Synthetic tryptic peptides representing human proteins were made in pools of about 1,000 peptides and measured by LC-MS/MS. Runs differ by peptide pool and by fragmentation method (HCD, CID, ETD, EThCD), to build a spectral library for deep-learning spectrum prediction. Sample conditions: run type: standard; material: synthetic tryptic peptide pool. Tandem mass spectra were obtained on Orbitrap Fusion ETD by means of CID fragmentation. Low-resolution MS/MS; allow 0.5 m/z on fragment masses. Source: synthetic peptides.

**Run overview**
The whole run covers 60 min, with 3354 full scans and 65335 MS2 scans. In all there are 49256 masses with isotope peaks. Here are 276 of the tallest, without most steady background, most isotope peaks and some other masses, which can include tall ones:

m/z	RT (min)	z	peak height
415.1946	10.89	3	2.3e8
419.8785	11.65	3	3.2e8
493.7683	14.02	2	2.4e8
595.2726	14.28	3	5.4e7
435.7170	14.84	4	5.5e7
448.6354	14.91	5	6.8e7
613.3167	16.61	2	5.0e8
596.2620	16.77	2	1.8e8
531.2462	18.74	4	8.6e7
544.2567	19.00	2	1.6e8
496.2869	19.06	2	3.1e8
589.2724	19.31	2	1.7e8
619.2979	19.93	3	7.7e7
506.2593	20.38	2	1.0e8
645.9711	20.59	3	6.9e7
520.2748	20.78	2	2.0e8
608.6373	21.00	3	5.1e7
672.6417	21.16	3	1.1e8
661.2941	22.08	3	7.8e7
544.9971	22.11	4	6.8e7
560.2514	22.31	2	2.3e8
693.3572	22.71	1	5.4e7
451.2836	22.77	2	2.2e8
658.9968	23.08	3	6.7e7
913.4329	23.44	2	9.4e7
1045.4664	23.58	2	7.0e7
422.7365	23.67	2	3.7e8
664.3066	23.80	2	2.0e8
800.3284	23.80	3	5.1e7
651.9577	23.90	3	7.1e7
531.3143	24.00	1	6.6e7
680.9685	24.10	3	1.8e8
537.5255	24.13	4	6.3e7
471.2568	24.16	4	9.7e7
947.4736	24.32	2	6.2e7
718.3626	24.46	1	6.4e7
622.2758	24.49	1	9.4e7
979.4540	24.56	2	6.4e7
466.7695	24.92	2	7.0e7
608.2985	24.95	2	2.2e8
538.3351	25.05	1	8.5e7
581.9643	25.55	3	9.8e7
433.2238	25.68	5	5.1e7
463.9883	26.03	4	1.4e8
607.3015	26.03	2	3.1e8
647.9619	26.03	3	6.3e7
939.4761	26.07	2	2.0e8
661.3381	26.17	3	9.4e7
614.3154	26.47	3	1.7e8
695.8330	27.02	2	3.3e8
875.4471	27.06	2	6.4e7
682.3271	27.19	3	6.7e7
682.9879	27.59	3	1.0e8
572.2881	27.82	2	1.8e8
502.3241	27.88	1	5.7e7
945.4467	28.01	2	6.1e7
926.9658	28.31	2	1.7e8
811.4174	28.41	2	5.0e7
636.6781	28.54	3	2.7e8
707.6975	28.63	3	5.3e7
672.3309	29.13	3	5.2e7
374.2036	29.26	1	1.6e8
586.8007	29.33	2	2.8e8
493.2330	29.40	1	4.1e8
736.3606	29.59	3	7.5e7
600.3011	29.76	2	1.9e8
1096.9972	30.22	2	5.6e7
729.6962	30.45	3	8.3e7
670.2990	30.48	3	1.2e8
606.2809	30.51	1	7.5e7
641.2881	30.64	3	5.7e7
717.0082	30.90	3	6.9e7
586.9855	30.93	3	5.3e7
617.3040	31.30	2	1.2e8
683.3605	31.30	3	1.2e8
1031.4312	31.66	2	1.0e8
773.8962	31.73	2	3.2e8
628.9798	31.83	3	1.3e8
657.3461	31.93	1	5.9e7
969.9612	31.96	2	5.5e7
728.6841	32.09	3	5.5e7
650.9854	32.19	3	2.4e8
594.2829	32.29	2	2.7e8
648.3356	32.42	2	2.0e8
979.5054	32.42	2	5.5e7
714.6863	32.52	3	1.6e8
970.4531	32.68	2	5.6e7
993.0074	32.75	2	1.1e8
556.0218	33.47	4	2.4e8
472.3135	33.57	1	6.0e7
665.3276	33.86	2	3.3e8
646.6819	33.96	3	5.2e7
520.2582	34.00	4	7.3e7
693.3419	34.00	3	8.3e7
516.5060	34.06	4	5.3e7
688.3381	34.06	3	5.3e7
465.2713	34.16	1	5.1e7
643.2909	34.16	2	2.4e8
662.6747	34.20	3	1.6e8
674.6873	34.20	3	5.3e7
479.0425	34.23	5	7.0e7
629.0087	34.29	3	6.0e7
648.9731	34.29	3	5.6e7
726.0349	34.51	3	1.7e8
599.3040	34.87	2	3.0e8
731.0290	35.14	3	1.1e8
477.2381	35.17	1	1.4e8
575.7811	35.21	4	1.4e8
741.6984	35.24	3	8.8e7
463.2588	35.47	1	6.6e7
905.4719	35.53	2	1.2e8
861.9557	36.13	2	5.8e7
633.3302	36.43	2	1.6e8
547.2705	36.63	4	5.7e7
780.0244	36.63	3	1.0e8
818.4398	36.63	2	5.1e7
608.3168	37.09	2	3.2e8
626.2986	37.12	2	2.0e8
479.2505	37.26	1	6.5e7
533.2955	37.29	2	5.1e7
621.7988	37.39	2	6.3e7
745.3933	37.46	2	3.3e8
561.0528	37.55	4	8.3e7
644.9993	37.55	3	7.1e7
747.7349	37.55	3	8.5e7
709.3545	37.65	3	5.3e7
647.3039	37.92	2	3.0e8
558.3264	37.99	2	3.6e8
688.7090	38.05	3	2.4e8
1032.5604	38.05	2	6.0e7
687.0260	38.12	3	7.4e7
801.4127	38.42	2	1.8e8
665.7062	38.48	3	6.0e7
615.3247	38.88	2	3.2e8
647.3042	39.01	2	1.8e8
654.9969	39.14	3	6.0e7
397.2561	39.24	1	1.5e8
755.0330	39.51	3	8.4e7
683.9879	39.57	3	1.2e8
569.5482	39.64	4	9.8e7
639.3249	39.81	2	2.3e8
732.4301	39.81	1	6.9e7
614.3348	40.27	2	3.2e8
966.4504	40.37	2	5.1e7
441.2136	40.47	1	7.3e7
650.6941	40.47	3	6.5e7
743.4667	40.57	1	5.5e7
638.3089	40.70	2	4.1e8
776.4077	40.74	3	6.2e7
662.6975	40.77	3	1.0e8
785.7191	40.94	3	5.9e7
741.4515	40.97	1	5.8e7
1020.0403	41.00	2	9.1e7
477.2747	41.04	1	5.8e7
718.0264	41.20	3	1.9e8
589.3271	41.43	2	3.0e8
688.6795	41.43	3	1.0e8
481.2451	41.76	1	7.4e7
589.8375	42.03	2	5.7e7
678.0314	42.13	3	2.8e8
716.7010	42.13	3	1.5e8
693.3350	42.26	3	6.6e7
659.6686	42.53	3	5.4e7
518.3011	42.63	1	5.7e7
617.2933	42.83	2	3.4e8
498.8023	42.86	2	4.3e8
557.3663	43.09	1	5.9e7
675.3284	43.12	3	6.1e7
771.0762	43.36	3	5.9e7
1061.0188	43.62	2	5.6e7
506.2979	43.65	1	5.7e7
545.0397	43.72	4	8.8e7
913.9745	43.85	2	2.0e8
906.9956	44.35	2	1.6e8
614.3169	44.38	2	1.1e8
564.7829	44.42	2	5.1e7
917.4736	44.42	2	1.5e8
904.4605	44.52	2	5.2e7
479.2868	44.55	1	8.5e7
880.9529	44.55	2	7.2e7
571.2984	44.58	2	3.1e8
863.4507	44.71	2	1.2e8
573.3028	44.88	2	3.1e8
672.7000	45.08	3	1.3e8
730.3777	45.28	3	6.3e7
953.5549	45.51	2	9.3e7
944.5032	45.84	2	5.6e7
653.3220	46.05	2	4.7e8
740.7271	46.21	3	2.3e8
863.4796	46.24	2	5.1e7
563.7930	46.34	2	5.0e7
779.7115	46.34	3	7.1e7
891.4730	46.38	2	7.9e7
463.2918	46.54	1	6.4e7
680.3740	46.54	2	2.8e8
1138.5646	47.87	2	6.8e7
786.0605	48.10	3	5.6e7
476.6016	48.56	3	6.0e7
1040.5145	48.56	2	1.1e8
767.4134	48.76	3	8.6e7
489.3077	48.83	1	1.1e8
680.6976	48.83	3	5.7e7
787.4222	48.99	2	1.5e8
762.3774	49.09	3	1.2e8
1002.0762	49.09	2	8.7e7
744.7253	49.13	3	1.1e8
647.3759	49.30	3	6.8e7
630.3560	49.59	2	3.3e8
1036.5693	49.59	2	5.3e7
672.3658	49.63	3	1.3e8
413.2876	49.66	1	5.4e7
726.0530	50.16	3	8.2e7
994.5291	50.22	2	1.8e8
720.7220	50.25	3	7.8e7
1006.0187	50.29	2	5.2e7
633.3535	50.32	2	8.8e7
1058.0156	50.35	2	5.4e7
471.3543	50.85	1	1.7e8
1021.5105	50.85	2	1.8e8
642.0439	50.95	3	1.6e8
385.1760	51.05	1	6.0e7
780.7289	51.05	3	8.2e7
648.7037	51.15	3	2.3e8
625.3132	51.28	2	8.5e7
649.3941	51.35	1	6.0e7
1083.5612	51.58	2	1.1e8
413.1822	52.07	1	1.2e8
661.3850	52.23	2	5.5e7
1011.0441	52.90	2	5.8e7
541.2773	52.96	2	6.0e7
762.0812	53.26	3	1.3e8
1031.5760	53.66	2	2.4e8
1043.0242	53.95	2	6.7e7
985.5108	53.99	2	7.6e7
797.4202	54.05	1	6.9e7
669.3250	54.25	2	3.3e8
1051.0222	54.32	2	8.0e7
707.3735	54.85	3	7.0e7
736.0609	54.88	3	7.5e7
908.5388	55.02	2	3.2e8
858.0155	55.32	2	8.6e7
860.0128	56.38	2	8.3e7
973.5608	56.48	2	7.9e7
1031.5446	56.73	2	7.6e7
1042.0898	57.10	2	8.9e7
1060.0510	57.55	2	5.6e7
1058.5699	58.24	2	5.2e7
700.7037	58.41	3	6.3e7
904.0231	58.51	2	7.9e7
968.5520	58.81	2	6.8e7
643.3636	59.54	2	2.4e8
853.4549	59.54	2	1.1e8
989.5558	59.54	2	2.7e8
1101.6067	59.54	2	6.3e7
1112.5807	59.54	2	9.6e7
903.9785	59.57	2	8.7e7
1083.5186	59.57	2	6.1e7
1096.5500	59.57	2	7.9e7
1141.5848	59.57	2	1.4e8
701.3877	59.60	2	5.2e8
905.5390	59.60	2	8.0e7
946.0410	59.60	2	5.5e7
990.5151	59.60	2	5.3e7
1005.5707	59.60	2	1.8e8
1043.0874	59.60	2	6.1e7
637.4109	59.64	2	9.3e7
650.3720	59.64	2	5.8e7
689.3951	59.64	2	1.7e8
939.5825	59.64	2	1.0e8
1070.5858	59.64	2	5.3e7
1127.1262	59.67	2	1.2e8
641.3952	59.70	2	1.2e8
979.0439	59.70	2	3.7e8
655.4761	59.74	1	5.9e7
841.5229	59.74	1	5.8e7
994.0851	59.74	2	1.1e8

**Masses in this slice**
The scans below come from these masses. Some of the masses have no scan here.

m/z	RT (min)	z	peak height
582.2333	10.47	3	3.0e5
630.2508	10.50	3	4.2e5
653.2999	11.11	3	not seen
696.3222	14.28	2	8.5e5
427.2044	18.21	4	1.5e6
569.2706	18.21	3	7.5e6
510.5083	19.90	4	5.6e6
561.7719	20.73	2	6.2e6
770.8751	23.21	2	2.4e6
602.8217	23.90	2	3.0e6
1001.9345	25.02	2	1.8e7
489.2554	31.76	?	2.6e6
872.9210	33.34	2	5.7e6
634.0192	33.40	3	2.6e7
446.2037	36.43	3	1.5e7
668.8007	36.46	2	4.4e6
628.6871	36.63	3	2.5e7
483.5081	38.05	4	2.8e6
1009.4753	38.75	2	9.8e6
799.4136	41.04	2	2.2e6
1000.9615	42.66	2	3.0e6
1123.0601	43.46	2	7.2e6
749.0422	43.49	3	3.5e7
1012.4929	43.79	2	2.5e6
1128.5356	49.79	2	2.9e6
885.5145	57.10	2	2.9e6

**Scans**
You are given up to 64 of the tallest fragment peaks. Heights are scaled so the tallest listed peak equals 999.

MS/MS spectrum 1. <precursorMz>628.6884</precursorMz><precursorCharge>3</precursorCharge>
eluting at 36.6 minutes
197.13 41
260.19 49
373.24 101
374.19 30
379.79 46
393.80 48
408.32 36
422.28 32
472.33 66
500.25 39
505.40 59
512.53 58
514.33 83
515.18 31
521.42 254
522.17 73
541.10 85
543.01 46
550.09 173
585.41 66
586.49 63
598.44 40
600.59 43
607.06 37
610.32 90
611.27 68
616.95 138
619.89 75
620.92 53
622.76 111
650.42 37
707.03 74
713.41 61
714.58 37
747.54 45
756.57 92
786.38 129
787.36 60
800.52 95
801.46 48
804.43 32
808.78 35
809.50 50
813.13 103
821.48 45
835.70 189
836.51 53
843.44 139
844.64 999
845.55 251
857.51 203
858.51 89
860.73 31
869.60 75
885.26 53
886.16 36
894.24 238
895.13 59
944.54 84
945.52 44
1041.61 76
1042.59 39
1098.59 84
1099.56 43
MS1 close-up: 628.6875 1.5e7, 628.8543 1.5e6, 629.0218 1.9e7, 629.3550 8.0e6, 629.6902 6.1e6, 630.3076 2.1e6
Best match: PVAKMVC(cam)GPSGSQLVLLK [99%]
Fragment matches:
260.19 y_2 +LK
373.24 y_3 +L
472.33 y_4 +V
585.41 y_5 +L
713.41 y_6 +Q
800.52 y_7 +S
857.51 y_8 +G
944.54 y_9 +S
1041.61 y_10 +P
521.42 y_10²⁺
1098.59 y_11 +G
550.09 y_11²⁺
844.64 y_16²⁺
894.24 y_17²⁺ +V
197.13 b_2 +PV
786.38 b_7
843.44 b_8 +G
422.28 b_8²⁺
514.33 b_10²⁺ +PS
650.42 b_13²⁺ +GSQ
707.03 b_14²⁺ +L
756.57 b_15²⁺ +V
813.13 b_16²⁺ +L
869.60 b_17²⁺ +L
622.76 precursor-H2O³⁺
374.19 y_3 M+1
714.58 y_6 M+1
787.36 b_7 M+1
801.46 y_7 M+1
858.51 y_8 M+1
945.52 y_9 M+1
1042.59 y_10 M+1
1099.56 y_11 M+1

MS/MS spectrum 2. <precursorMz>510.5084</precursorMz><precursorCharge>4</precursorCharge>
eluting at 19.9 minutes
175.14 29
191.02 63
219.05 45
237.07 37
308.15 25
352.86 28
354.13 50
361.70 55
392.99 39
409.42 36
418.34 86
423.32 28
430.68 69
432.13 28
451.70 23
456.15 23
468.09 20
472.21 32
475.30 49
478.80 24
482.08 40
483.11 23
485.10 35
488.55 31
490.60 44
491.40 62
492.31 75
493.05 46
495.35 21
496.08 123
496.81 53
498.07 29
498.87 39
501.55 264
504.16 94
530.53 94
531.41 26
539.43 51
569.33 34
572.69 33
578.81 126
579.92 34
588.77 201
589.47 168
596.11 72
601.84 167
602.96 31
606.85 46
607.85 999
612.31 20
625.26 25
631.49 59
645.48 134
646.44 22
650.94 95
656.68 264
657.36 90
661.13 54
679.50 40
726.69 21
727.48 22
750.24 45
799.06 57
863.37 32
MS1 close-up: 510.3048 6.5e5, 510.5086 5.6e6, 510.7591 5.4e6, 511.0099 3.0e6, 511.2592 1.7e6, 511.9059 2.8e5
Best match: AFSHGSYLVQHQKIHTGE [99%]
Fragment matches:
588.77 y_10²⁺
645.48 y_11²⁺ +L
607.85 y_16³⁺
656.68 y_17³⁺ +F
219.05 b_2 +AF
750.24 b_7
863.37 b_8 +L
530.53 y_9-H2O²⁺
601.84 y_16-H2O³⁺
578.81 y_15³⁺ or b_15³⁺

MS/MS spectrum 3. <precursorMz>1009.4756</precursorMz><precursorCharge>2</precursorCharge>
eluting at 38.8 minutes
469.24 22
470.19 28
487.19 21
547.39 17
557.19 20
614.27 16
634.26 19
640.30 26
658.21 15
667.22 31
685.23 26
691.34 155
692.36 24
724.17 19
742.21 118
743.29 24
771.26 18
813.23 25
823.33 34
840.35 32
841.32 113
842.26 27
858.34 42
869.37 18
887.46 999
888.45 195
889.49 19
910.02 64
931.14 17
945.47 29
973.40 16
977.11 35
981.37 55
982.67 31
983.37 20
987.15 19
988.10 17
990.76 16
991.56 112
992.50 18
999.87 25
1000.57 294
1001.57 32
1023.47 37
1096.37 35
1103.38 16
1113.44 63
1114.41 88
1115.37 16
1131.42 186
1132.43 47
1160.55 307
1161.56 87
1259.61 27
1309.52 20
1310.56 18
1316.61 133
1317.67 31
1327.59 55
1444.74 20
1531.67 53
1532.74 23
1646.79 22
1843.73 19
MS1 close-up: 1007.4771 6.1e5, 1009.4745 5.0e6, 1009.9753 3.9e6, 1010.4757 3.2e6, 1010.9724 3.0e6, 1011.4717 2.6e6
Best match: QAGDDSQGVC(cam)IPVGSC(cam)LVR [99%]
Fragment matches:
691.34 y_6
887.46 y_8 +PV
1000.57 y_9 +I
1160.55 y_10 +C(cam)
1259.61 y_11 +V
1316.61 y_12 +G
1444.74 y_13 +Q
1531.67 y_14 +S
1646.79 y_15 +D
910.02 y_17²⁺ +GD
945.47 y_18²⁺ +A
487.19 b_5
858.34 b_9
1131.42 b_11 +C(cam)I
1327.59 b_13 +PV
982.67 y_9-H2O
469.24 b_5-H2O
470.19 b_5-NH3
557.19 b_6-NH3
685.23 b_7-NH3
742.21 b_8-NH3
840.35 b_9-H2O
841.32 b_9-NH3
1113.44 b_11-H2O
1114.41 b_11-NH3
1309.52 b_13-H2O
692.36 y_6 M+1
743.29 b_8-NH3 M+1
842.26 b_9-NH3 M+1
888.45 y_8 M+1
1001.57 y_9 M+1
1115.37 b_11-NH3 M+1
1132.43 b_11 M+1
1161.56 y_10 M+1
1317.67 y_12 M+1
1532.74 y_14 M+1

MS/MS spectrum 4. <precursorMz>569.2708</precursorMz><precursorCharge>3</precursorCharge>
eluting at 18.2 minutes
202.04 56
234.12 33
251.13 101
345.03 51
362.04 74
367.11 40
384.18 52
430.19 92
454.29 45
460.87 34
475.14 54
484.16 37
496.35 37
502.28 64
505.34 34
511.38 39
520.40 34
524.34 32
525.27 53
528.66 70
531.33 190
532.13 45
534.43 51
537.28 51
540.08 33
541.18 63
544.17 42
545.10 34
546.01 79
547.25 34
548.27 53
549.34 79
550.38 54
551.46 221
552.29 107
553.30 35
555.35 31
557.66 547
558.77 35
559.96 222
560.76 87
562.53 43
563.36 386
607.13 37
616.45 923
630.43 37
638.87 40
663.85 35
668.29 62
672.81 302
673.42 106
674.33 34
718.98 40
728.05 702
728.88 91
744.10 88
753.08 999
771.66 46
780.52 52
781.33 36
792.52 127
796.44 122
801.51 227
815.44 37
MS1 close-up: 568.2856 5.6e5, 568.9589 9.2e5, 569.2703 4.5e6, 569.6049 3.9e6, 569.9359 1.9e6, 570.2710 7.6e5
Best match: NSC(cam)LPSHELTHPGEK [99%]
Fragment matches:
430.19 y_4
668.29 y_6 +TH
616.45 y_11²⁺
672.81 y_12²⁺ +L
753.08 y_13²⁺ +C(cam)
531.33 y_14³⁺ +S
202.04 b_2 +NS
362.04 b_3 +C(cam)
475.14 b_4 +L
744.10 y_13-H2O²⁺
796.44 y_14²⁺ or b_7
563.36 precursor-H2O³⁺

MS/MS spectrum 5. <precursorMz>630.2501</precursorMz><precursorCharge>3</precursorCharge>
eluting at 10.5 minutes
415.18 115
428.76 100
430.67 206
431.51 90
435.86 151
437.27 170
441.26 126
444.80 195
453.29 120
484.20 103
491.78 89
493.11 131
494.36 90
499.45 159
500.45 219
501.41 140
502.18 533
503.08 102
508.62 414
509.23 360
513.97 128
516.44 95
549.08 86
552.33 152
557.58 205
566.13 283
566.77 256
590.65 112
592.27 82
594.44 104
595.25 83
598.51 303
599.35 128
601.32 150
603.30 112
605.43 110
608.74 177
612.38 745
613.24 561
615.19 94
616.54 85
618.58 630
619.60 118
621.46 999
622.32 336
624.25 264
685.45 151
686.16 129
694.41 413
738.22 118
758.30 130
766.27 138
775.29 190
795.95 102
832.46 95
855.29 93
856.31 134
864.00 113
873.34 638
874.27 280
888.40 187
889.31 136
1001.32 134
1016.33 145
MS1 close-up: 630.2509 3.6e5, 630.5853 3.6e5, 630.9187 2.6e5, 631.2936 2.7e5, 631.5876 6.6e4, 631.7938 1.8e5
Best match: SSEHSSC(cam)LQDQQSDHSG [99%]
Fragment matches:
415.18 y_4
502.18 y_5 +S
758.30 y_7 +QQ
873.34 y_8 +D
437.27 y_8²⁺
1001.32 y_9 +Q
441.26 b_4
615.19 b_6 +SS
775.29 b_7 +C(cam)
888.40 b_8 +L
444.80 b_8²⁺
1016.33 b_9 +Q
508.62 b_9²⁺
694.41 b_12²⁺ +DQQ
864.00 b_15²⁺ +SDH
621.46 b_11-H2O²⁺
503.08 y_5 M+1
874.27 y_8 M+1
889.31 b_8 M+1

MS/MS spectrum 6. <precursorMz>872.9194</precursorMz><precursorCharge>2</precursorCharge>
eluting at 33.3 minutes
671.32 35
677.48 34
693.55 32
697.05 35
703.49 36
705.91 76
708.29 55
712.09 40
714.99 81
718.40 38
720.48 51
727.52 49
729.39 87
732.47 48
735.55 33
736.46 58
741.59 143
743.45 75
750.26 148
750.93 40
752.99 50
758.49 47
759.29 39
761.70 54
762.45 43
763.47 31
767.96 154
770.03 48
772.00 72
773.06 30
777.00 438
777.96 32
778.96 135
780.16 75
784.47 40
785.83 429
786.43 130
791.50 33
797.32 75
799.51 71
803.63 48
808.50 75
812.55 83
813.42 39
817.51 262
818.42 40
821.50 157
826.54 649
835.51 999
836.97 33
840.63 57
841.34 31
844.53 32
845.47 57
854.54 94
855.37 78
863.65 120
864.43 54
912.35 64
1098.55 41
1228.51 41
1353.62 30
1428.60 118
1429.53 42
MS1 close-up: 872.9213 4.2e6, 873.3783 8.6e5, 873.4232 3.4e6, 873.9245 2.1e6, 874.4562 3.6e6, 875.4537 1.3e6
Best match: LHC(cam)PEAGFSTQTVAAVG [85%]; alternatively none of these [15%]
Fragment matches:
708.29 b_6
912.35 b_8 +GF
1228.51 b_11 +STQ
1428.60 b_13 +TV
714.99 b_13²⁺
750.26 b_14²⁺ +A
785.83 b_15²⁺ +A
835.51 b_16²⁺ +V
729.39 y_8-NH3
777.00 b_15-H2O²⁺
826.54 b_16-H2O²⁺
1429.53 b_13 M+1

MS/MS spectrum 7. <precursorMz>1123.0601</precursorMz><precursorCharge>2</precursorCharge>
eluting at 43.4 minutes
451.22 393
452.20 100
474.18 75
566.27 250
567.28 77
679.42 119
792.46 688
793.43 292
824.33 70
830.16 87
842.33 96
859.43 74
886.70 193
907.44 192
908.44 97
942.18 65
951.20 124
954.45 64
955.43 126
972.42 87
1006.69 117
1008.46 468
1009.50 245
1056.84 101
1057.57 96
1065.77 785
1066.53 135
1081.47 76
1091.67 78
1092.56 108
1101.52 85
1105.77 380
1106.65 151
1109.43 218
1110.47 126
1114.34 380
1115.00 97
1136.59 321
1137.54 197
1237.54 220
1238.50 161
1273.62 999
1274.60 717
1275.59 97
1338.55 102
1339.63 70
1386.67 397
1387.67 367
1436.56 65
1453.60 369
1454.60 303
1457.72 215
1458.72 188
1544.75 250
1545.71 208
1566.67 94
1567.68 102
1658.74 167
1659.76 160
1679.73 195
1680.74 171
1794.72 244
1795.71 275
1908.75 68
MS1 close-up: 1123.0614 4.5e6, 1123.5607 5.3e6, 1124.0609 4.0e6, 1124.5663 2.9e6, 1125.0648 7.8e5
Best match: DTQELNSALHQTDLIDIYR [99%]
Fragment matches:
451.22 y_3 +IYR
566.27 y_4 +D
679.42 y_5 +I
792.46 y_6 +L
907.44 y_7 +D
1008.46 y_8 +T
1136.59 y_9 +Q
1273.62 y_10 +H
1386.67 y_11 +L
1457.72 y_12 +A
1544.75 y_13 +S
1658.74 y_14 +N
830.16 y_14²⁺
886.70 y_15²⁺ +L
951.20 y_16²⁺ +E
1065.77 y_18²⁺ +TQ
474.18 b_4
859.43 b_8
972.42 b_9 +L
1109.43 b_10 +H
1237.54 b_11 +Q
1338.55 b_12 +T
1453.60 b_13 +D
1566.67 b_14 +L
1679.73 b_15 +I
1794.72 b_16 +D
942.18 y_16-H2O²⁺
842.33 b_8-NH3
954.45 b_9-H2O
955.43 b_9-NH3
1436.56 b_13-NH3
1081.47 a_10
1114.34 precursor-H2O²⁺
1115.00 precursor-NH3²⁺
452.20 y_3 M+1
567.28 y_4 M+1
793.43 y_6 M+1
908.44 y_7 M+1
1009.50 y_8 M+1
1110.47 b_10 M+1
1137.54 y_9 M+1
1238.50 b_11 M+1
1274.60 y_10 M+1
1339.63 b_12 M+1
1387.67 y_11 M+1
1454.60 b_13 M+1
1458.72 y_12 M+1
1545.71 y_13 M+1
1567.68 b_14 M+1
1659.76 y_14 M+1
1680.74 b_15 M+1
1795.71 b_16 M+1

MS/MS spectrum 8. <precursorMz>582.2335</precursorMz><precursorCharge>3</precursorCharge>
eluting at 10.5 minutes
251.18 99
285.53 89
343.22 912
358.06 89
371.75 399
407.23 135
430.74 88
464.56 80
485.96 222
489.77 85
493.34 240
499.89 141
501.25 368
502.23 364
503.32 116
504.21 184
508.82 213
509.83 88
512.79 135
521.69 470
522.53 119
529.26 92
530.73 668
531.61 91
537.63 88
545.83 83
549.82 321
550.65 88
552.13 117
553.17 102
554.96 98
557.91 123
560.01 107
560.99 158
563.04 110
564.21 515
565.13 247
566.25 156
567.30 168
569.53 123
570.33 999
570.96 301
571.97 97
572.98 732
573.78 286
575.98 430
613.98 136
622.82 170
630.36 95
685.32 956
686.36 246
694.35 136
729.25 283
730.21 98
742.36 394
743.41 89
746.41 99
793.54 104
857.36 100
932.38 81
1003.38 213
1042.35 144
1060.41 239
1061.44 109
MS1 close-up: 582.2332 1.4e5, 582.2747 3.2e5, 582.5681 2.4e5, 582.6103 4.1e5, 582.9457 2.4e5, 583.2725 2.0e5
Relative to scan 5, this peptide measures about 144.05 Da lighter. The two peak together, so the shorter may have broken off the longer in the ion source. Shared peaks include scan 5's b_9²⁺ and b_12²⁺. Moved by the same mass: scan 5's y_5 to 358.06 (y_3 here), y_8 to 729.25 (y_6 here), y_9 to 857.36 (y_7 here).
Best match: SSEHSSC(cam)LQDQQSDH [85%]; alternatively none of these [15%]
Fragment matches:
358.06 y_3 +SDH
729.25 y_6 +DQQ
857.36 y_7 +Q
508.82 b_9²⁺
630.36 b_11²⁺ +DQ
694.35 b_12²⁺ +Q
499.89 b_9-H2O²⁺
685.32 b_12-H2O²⁺
485.96 y_8²⁺ or y_4
730.21 y_6 M+1

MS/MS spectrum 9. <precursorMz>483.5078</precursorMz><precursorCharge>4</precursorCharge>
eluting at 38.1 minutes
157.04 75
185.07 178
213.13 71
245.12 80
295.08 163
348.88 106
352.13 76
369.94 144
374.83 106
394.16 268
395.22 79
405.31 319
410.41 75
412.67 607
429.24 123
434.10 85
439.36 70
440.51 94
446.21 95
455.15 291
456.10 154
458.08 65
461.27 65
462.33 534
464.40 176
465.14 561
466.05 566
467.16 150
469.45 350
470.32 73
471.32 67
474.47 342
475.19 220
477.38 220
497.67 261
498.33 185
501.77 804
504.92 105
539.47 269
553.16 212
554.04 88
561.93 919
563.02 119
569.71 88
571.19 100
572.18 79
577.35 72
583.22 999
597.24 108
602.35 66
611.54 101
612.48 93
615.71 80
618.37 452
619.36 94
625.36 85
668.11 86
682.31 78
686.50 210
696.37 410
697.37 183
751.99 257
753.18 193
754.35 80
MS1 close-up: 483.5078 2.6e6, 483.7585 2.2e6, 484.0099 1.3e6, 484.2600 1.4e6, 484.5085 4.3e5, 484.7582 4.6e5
Best match: ALMLPAVLQAPGNHQHPH [99%]
Fragment matches:
462.33 y_8²⁺
497.67 y_9²⁺ +A
561.93 y_10²⁺ +Q
618.37 y_11²⁺ +L
412.67 y_11³⁺
668.11 y_12²⁺ +V
751.99 y_14²⁺ +PA
501.77 y_14³⁺
583.22 y_16³⁺ +ML
185.07 b_2 +AL
429.24 b_4 +ML
597.24 b_6 +PA
696.37 b_7 +V
504.92 b_10²⁺ +LQA
157.04 a_2
469.45 b_9²⁺ or y_13³⁺
697.37 b_7 M+1

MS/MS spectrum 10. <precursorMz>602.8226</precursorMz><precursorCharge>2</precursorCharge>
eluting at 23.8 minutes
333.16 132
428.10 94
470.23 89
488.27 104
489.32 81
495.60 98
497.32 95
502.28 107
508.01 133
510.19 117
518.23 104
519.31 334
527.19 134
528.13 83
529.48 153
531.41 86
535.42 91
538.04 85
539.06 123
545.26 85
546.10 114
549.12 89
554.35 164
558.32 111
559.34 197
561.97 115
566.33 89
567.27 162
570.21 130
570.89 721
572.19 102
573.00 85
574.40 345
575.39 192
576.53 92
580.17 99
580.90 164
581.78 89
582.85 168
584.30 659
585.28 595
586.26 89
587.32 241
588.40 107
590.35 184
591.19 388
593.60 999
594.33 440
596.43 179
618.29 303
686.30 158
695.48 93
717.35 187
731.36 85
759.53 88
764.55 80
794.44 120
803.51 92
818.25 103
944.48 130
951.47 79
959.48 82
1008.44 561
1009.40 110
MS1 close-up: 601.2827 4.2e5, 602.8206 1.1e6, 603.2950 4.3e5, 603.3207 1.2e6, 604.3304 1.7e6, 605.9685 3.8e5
Best match: PVGSM(ox)VVSVSAR [99%]
Fragment matches:
333.16 y_3 +SAR
519.31 y_5 +SV
618.29 y_6 +V
717.35 y_7 +V
951.47 y_9 +SM(ox)
1008.44 y_10 +G
554.35 y_11²⁺ +V
488.27 b_5
587.32 b_6 +V
686.30 b_7 +V
959.48 b_10 +SVS
470.23 b_5-H2O
593.60 precursor-H2O²⁺
588.40 b_6 M+1
1009.40 y_10 M+1

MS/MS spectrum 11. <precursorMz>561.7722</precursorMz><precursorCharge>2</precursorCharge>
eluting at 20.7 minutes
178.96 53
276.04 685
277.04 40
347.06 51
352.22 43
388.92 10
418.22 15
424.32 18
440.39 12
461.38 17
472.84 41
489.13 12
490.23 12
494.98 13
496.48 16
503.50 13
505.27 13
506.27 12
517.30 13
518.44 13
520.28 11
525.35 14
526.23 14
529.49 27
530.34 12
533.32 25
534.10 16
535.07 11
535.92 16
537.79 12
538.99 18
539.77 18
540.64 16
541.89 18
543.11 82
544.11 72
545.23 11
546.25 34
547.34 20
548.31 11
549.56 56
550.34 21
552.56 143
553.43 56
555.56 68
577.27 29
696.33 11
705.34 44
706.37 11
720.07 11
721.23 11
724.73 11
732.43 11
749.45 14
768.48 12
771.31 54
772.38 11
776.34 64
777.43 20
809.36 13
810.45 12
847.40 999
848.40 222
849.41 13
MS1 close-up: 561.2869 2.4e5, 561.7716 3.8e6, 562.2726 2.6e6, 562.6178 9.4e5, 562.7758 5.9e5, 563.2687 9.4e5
Best match: THLPGAQAAPC(cam) [99%]
Fragment matches:
178.96 y_1 +C(cam)
276.04 y_2 +P
347.06 y_3 +A
546.25 y_5 +QA
771.31 y_8 +PGA
352.22 b_3 +THL
577.27 b_6 +PGA
705.34 b_7 +Q
776.34 b_8 +A
847.40 b_9 +A
552.56 precursor-H2O²⁺
706.37 b_7 M+1
772.38 y_8 M+1
777.43 b_8 M+1
848.40 b_9 M+1

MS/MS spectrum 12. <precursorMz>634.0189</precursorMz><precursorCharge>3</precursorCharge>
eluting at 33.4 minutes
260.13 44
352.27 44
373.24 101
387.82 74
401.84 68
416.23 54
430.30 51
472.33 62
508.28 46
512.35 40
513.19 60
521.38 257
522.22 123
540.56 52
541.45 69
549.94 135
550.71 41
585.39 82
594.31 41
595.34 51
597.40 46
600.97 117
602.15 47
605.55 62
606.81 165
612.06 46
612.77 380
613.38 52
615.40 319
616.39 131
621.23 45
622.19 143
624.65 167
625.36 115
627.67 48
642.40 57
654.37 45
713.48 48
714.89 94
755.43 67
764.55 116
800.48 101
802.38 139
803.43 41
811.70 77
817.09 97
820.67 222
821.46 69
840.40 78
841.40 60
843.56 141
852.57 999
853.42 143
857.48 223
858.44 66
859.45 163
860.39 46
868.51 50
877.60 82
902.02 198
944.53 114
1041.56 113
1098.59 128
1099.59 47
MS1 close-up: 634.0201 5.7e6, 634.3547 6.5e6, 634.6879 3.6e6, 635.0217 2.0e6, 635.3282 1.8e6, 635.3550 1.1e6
Against scan 1, the neutral mass is about 15.99 Da heavier. The peaks in common include scan 1's y_6, y_7, y_8, y_9, y_10, y_10²⁺, y_11 and y_11²⁺. Shifted by that mass, divided by the ion's charge: scan 1's b_7 to 802.38, b_8 to 859.45, b_8²⁺ to 430.30, b_14²⁺ to 714.89, b_15²⁺ to 764.55.
Best match: PVAKM(ox)VC(cam)GPSGSQLVLLK [99%]
Fragment matches:
260.13 y_2 +LK
373.24 y_3 +L
472.33 y_4 +V
585.39 y_5 +L
713.48 y_6 +Q
800.48 y_7 +S
857.48 y_8 +G
944.53 y_9 +S
1041.56 y_10 +P
521.38 y_10²⁺
1098.59 y_11 +G
549.94 y_11²⁺
817.09 y_15²⁺
852.57 y_16²⁺ +A
902.02 y_17²⁺ +V
642.40 b_6
802.38 b_7 +C(cam)
401.84 b_7²⁺
859.45 b_8 +G
430.30 b_8²⁺
594.31 b_12²⁺
714.89 b_14²⁺ +QL
764.55 b_15²⁺ +V
877.60 b_17²⁺ +LL
843.56 y_16-H2O²⁺
625.36 b_6-NH3
803.43 b_7 M+1
858.44 y_8 M+1
860.39 b_8 M+1
1099.59 y_11 M+1

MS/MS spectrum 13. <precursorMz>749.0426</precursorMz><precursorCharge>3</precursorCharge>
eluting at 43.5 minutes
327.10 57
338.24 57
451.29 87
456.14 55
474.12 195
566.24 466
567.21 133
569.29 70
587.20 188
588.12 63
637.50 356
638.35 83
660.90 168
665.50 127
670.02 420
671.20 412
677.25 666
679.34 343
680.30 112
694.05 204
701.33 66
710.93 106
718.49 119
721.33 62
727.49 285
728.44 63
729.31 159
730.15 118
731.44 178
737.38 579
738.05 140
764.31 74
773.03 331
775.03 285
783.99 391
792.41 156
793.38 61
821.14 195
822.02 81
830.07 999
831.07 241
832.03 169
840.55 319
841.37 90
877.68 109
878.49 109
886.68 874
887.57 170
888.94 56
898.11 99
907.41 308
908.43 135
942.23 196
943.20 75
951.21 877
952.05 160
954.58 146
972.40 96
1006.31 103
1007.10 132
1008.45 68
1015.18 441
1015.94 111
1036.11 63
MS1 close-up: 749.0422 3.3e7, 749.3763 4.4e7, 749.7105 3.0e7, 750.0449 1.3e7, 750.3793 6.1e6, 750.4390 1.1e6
The same neutral mass as scan 7, at another charge and at about the same time. Shared peaks include scan 7's y_4, y_5, y_6, y_7, y_8, y_14²⁺, y_15²⁺ and y_16²⁺.
Best match: DTQELNSALHQTDLIDIYR [99%]
Fragment matches:
338.24 y_2 +YR
451.29 y_3 +I
566.24 y_4 +D
679.34 y_5 +I
792.41 y_6 +L
907.41 y_7 +D
1008.45 y_8 +T
637.50 y_10²⁺ +HQ
694.05 y_11²⁺ +L
729.31 y_12²⁺ +A
773.03 y_13²⁺ +S
830.07 y_14²⁺ +N
886.68 y_15²⁺ +L
951.21 y_16²⁺ +E
1015.18 y_17²⁺ +Q
677.25 y_17³⁺
710.93 y_18³⁺ +T
474.12 b_4
587.20 b_5 +L
701.33 b_6 +N
972.40 b_9 +SAL
670.02 b_12²⁺ +HQT
727.49 b_13²⁺ +D
783.99 b_14²⁺ +L
840.55 b_15²⁺ +I
898.11 b_16²⁺ +D
954.58 b_17²⁺ +I
1036.11 b_18²⁺ +Y
327.10 b_3-H2O
456.14 b_4-H2O
660.90 b_12-H2O²⁺
718.49 b_13-H2O²⁺
775.03 b_14-H2O²⁺
888.94 b_16-H2O²⁺
567.21 y_4 M+1
588.12 b_5 M+1
680.30 y_5 M+1
793.38 y_6 M+1
908.43 y_7 M+1

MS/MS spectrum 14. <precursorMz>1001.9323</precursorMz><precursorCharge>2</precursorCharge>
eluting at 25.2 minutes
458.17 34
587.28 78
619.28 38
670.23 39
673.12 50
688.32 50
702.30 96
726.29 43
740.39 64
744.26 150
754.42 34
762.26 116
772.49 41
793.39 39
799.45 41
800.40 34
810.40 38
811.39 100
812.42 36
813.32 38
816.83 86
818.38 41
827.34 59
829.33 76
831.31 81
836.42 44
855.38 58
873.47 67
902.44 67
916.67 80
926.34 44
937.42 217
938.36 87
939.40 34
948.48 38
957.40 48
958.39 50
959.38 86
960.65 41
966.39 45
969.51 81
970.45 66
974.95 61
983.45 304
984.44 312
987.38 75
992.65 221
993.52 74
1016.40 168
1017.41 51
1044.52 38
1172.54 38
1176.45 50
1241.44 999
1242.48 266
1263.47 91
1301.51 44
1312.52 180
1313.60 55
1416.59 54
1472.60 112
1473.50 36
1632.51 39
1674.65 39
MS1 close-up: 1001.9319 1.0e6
Best match: LGSLC(cam)C(cam)APQGGAEDEEGPR [99%]
Fragment matches:
458.17 y_4
587.28 y_5 +E
702.30 y_6 +D
831.31 y_7 +E
902.44 y_8 +A
959.38 y_9 +G
1016.40 y_10 +G
1241.44 y_12 +PQ
1312.52 y_13 +A
1472.60 y_14 +C(cam)
1632.51 y_15 +C(cam)
816.83 y_15²⁺
873.47 y_16²⁺ +L
916.67 y_17²⁺ +S
762.26 b_7
987.38 b_9 +PQ
1044.52 b_10 +G
1172.54 b_12 +GA
1301.51 b_13 +E
1416.59 b_14 +D
1674.65 b_16 +EE
813.32 y_7-H2O
744.26 b_7-H2O
969.51 b_9-H2O
1017.41 y_10 M+1
1242.48 y_12 M+1
1313.60 y_13 M+1
1473.50 y_14 M+1

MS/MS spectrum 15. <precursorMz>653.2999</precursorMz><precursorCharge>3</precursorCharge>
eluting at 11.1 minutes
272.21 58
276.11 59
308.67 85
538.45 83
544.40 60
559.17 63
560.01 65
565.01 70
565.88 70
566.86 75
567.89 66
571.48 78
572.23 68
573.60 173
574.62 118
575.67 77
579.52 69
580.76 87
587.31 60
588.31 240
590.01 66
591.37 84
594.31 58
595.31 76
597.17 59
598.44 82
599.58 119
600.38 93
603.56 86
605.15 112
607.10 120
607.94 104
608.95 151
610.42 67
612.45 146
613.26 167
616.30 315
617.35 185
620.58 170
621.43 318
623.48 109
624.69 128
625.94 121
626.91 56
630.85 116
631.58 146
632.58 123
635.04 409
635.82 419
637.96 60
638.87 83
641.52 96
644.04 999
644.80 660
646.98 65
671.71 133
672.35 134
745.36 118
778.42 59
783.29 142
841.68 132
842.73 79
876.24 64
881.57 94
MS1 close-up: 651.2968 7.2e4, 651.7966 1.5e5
Best match: PVEKEAEPM(ox)DAEPAGDTR [90%]
Fragment matches:
276.11 y_2 +TR
616.30 y_6
308.67 y_6²⁺
745.36 y_7 +E
881.57 y_16²⁺
621.43 y_17³⁺ +V
783.29 b_7
671.71 b_12²⁺
588.31 y_11²⁺ or y_16³⁺
598.44 b_11-H2O²⁺ or y_6-H2O

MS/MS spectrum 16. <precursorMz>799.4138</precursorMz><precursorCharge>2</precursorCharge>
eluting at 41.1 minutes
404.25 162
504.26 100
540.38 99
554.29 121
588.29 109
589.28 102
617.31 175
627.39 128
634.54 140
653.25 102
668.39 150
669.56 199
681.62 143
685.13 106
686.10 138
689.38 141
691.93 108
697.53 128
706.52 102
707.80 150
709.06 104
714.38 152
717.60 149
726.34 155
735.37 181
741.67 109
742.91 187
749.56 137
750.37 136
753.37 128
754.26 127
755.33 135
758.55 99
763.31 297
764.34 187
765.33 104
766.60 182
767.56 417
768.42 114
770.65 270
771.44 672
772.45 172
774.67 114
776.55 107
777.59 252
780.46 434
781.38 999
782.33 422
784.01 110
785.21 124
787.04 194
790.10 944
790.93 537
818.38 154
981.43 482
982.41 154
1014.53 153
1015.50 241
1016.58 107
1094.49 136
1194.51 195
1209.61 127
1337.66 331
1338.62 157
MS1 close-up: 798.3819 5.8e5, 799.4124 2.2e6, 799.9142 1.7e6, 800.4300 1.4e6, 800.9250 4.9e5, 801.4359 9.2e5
Best match: no confident match

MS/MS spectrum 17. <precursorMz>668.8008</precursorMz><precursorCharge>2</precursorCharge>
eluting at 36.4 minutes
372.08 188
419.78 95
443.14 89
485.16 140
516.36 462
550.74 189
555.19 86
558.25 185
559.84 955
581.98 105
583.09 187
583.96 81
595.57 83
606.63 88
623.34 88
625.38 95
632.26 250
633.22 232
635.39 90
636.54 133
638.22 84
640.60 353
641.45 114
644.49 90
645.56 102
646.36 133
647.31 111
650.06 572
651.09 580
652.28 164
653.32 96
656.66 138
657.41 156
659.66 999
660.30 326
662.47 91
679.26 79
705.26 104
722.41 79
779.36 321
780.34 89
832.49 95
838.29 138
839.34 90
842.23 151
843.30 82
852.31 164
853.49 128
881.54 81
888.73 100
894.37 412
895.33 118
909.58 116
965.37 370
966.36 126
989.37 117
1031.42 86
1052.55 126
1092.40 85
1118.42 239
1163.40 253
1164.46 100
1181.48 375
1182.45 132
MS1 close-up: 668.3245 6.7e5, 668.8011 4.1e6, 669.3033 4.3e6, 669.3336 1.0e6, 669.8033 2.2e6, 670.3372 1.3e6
Best match: AFSHDFFLSEH [99%]
Fragment matches:
372.08 y_3 +SEH
485.16 y_4 +L
632.26 y_5 +F
779.36 y_6 +F
894.37 y_7 +D
1031.42 y_8 +H
516.36 y_8²⁺
1118.42 y_9 +S
559.84 y_9²⁺
443.14 b_4
558.25 b_5 +D
705.26 b_6 +F
852.31 b_7 +F
965.37 b_8 +L
1052.55 b_9 +S
1181.48 b_10 +E
1163.40 b_10-H2O
659.66 precursor-H2O²⁺
780.34 y_6 M+1
895.33 y_7 M+1
966.36 b_8 M+1
1164.46 b_10-H2O M+1
1182.45 b_10 M+1

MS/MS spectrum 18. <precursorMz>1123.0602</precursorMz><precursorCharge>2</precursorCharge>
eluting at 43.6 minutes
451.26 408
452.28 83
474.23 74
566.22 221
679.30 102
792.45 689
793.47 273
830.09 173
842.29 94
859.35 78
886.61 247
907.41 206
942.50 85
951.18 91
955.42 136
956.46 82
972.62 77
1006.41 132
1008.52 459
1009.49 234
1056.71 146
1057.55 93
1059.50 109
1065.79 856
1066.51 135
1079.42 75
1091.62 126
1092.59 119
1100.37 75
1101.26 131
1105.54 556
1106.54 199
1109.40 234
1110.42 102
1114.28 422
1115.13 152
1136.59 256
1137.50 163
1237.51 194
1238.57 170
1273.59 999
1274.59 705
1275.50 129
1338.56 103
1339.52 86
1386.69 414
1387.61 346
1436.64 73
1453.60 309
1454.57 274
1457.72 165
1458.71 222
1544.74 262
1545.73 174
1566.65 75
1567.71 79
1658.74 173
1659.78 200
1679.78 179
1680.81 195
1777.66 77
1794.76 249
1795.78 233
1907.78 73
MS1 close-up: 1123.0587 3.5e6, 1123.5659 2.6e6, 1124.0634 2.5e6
Same neutral mass as scan 13, in a different charge state and at about the same time. Shared peaks include scan 13's y_4, y_5, y_6, y_7, y_8, y_14²⁺, y_15²⁺ and y_16²⁺.
Best match: DTQELNSALHQTDLIDIYR [99%]
Fragment matches:
451.26 y_3 +IYR
566.22 y_4 +D
679.30 y_5 +I
792.45 y_6 +L
907.41 y_7 +D
1008.52 y_8 +T
1136.59 y_9 +Q
1273.59 y_10 +H
1386.69 y_11 +L
1457.72 y_12 +A
1544.74 y_13 +S
1658.74 y_14 +N
830.09 y_14²⁺
886.61 y_15²⁺ +L
951.18 y_16²⁺ +E
1065.79 y_18²⁺ +TQ
474.23 b_4
859.35 b_8
1109.40 b_10 +LH
1237.51 b_11 +Q
1338.56 b_12 +T
1453.60 b_13 +D
1566.65 b_14 +L
1679.78 b_15 +I
1794.76 b_16 +D
1907.78 b_17 +I
1056.71 y_18-H2O²⁺
842.29 b_8-NH3
955.42 b_9-NH3
1436.64 b_13-NH3
1777.66 b_16-NH3
1114.28 precursor-H2O²⁺
452.28 y_3 M+1
793.47 y_6 M+1
956.46 b_9-NH3 M+1
1009.49 y_8 M+1
1110.42 b_10 M+1
1137.50 y_9 M+1
1238.57 b_11 M+1
1274.59 y_10 M+1
1339.52 b_12 M+1
1387.61 y_11 M+1
1454.57 b_13 M+1
1545.73 y_13 M+1
1567.71 b_14 M+1
1659.78 y_14 M+1
1680.81 b_15 M+1
1795.78 b_16 M+1

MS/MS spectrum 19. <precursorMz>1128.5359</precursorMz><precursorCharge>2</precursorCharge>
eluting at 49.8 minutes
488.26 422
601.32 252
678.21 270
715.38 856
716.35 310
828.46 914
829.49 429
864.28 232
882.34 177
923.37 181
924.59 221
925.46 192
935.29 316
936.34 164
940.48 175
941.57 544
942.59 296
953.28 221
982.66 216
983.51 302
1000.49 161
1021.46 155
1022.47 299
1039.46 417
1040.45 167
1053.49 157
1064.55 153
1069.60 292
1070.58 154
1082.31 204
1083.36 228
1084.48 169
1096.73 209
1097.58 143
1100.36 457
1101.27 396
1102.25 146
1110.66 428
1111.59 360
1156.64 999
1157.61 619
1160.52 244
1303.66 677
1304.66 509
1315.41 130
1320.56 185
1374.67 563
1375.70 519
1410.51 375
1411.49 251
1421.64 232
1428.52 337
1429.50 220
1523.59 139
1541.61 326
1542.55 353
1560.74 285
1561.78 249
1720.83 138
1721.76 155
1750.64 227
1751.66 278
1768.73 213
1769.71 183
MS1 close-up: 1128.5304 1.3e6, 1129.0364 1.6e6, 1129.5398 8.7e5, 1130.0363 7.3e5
Best match: EYDQC(cam)GEAFSQILNLNLNK [99%]
Fragment matches:
488.26 y_4
601.32 y_5 +L
715.38 y_6 +N
828.46 y_7 +L
941.57 y_8 +I
1069.60 y_9 +Q
1156.64 y_10 +S
1303.66 y_11 +F
1374.67 y_12 +A
1560.74 y_14 +GE
1720.83 y_15 +C(cam)
982.66 y_17²⁺ +DQ
882.34 b_7
953.28 b_8 +A
1100.36 b_9 +F
1315.41 b_11 +SQ
1428.52 b_12 +I
1541.61 b_13 +L
1768.73 b_15 +NL
678.21 b_5-H2O
864.28 b_7-H2O
935.29 b_8-H2O
1082.31 b_9-H2O
1083.36 b_9-NH3
1410.51 b_12-H2O
1523.59 b_13-H2O
1750.64 b_15-H2O
1751.66 b_15-NH3
716.35 y_6 M+1
829.49 y_7 M+1
942.59 y_8 M+1
1070.58 y_9 M+1
1084.48 b_9-NH3 M+1
1101.27 b_9 M+1
1157.61 y_10 M+1
1304.66 y_11 M+1
1375.70 y_12 M+1
1429.50 b_12 M+1
1542.55 b_13 M+1
1561.78 y_14 M+1
1721.76 y_15 M+1
1769.71 b_15 M+1

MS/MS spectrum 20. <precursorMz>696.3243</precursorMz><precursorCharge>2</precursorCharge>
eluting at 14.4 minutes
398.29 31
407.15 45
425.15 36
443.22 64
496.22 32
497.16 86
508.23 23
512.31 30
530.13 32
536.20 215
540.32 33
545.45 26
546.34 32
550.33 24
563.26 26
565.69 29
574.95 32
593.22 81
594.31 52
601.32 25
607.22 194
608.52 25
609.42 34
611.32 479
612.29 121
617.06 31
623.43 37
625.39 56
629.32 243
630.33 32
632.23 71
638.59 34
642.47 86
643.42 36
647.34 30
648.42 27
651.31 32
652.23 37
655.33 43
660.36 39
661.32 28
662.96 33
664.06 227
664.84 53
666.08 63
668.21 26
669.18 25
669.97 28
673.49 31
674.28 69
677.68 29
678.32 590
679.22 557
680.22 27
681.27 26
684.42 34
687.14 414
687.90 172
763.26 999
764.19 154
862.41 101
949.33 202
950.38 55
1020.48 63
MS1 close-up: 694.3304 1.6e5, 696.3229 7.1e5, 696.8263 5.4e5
Best match: AATQASVPDDSSSR [99%]
Fragment matches:
763.26 y_7
862.41 y_8 +V
949.33 y_9 +S
1020.48 y_10 +A
443.22 b_5
629.32 b_7 +SV
425.15 b_5-H2O
512.31 b_6-H2O
611.32 b_7-H2O
601.32 a_7
687.14 precursor-H2O²⁺
630.33 b_7 M+1
764.19 y_7 M+1
950.38 y_9 M+1

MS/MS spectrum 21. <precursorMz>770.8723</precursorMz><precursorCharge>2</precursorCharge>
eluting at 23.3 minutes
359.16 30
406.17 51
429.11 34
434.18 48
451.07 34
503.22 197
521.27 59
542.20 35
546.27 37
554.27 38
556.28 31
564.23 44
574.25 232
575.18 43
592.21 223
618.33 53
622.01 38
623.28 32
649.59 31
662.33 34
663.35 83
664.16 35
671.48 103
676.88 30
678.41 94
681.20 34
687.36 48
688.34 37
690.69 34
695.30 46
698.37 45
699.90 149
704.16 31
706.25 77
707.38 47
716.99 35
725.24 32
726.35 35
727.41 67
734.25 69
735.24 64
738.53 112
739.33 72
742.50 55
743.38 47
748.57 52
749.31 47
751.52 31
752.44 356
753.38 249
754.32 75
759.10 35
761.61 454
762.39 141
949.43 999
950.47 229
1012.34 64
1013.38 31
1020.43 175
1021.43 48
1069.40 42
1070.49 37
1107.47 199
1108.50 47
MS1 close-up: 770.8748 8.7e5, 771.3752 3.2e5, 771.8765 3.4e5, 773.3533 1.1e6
Best match: AAYGASAPSM(ox)TSAALR [90%]
Fragment matches:
359.16 y_3 +ALR
618.33 y_6 +TSA
949.43 y_9 +PSM(ox)
1020.43 y_10 +A
1107.47 y_11 +S
699.90 y_14²⁺ +YGA
434.18 b_5
521.27 b_6 +S
592.21 b_7 +A
503.22 b_6-H2O
574.25 b_7-H2O
406.17 a_5
564.23 a_7
761.61 precursor-H2O²⁺
575.18 b_7-H2O M+1
950.47 y_9 M+1
1021.43 y_10 M+1
1108.50 y_11 M+1

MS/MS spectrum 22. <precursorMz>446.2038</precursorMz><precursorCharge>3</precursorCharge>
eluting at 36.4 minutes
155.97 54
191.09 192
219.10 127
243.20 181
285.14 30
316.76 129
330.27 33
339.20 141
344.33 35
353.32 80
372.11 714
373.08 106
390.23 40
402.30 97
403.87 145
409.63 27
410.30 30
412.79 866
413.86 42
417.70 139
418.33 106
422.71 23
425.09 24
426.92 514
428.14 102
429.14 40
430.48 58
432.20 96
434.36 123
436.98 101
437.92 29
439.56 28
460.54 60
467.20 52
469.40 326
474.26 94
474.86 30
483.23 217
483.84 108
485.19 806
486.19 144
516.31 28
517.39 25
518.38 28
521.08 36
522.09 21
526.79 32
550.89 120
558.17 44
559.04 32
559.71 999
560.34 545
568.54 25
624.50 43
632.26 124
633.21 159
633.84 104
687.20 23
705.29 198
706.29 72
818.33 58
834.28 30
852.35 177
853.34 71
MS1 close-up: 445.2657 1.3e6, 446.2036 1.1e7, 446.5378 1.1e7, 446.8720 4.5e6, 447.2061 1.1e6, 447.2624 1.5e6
Same neutral mass as scan 17, at another charge and at about the same time. The peaks in common include scan 17's b_5, b_6, b_7, y_3, y_4, y_5, y_8²⁺ and y_9²⁺.
Best match: AFSHDFFLSEH [99%]
Fragment matches:
155.97 y_1 +H
285.14 y_2 +E
372.11 y_3 +S
485.19 y_4 +L
243.20 y_4²⁺
632.26 y_5 +F
316.76 y_5²⁺
390.23 y_6²⁺ +F
516.31 y_8²⁺ +HD
559.71 y_9²⁺ +S
633.21 y_10²⁺ +F
219.10 b_2 +AF
558.17 b_5 +SHD
705.29 b_6 +F
353.32 b_6²⁺
852.35 b_7 +F
426.92 b_7²⁺
483.23 b_8²⁺ +L
526.79 b_9²⁺ +S
467.20 y_4-H2O
550.89 y_9-H2O²⁺
417.70 b_7-H2O²⁺
474.26 b_8-H2O²⁺
191.09 a_2
373.08 y_3 M+1
486.19 y_4 M+1
706.29 b_6 M+1
853.34 b_7 M+1

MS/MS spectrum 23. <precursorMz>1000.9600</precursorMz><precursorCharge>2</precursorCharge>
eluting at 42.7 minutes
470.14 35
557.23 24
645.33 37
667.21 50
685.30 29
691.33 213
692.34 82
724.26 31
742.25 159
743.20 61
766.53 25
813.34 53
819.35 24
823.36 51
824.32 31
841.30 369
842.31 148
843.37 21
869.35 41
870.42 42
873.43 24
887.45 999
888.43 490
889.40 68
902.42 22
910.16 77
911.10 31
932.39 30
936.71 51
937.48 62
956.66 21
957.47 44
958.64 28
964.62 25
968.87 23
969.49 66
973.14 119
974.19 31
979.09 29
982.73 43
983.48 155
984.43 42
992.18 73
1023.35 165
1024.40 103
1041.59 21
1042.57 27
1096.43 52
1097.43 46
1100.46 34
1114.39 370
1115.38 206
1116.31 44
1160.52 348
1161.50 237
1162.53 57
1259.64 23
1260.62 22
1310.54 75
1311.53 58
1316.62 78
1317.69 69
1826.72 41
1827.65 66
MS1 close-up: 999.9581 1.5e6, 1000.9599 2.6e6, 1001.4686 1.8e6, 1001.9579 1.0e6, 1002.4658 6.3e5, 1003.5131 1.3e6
Relative to scan 3, this peptide measures about 17.03 Da lighter. The peaks in common include scan 3's y_6, y_8, y_10, y_11 and y_12. Shifted by that mass: scan 3's b_5 to 470.14, b_9 to 841.30, b_11 to 1114.39, b_13 to 1310.54.
Best match: (pyro)-QAGDDSQGVC(cam)IPVGSC(cam)LVR [99%]
Fragment matches:
691.33 y_6
887.45 y_8 +PV
1160.52 y_10 +C(cam)I
1259.64 y_11 +V
1316.62 y_12 +G
766.53 y_14²⁺ +SQ
470.14 b_5
557.23 b_6 +S
685.30 b_7 +Q
742.25 b_8 +G
841.30 b_9 +V
1114.39 b_11 +C(cam)I
1310.54 b_13 +PV
1826.72 b_18
869.35 y_8-H2O
870.42 y_8-NH3
983.48 y_9-NH3
667.21 b_7-H2O
724.26 b_8-H2O
823.36 b_9-H2O
1096.43 b_11-H2O
813.34 a_9
692.34 y_6 M+1
743.20 b_8 M+1
842.31 b_9 M+1
888.43 y_8 M+1
1115.38 b_11 M+1
1161.50 y_10 M+1
1260.62 y_11 M+1
1311.53 b_13 M+1
1317.69 y_12 M+1

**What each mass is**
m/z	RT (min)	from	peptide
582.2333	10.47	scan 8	SSEHSSC(cam)LQDQQSDH
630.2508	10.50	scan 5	SSEHSSC(cam)LQDQQSDHSG
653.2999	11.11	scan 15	PVEKEAEPM(ox)DAEPAGDTR
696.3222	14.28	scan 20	AATQASVPDDSSSR
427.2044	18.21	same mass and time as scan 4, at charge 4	NSC(cam)LPSHELTHPGEK
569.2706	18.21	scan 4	NSC(cam)LPSHELTHPGEK
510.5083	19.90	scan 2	AFSHGSYLVQHQKIHTGE
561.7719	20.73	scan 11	THLPGAQAAPC(cam)
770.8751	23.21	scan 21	AAYGASAPSM(ox)TSAALR
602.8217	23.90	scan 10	PVGSM(ox)VVSVSAR
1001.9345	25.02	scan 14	LGSLC(cam)C(cam)APQGGAEDEEGPR
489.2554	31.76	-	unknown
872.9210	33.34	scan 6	LHC(cam)PEAGFSTQTVAAVG
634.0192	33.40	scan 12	PVAKM(ox)VC(cam)GPSGSQLVLLK
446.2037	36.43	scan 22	AFSHDFFLSEH
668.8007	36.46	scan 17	AFSHDFFLSEH
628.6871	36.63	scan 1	PVAKMVC(cam)GPSGSQLVLLK
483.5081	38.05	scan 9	ALMLPAVLQAPGNHQHPH
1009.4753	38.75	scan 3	QAGDDSQGVC(cam)IPVGSC(cam)LVR
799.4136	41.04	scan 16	unknown
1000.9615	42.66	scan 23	(pyro)-QAGDDSQGVC(cam)IPVGSC(cam)LVR
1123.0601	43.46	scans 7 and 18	DTQELNSALHQTDLIDIYR
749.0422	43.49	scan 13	DTQELNSALHQTDLIDIYR
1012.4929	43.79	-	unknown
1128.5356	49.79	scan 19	EYDQC(cam)GEAFSQILNLNLNK
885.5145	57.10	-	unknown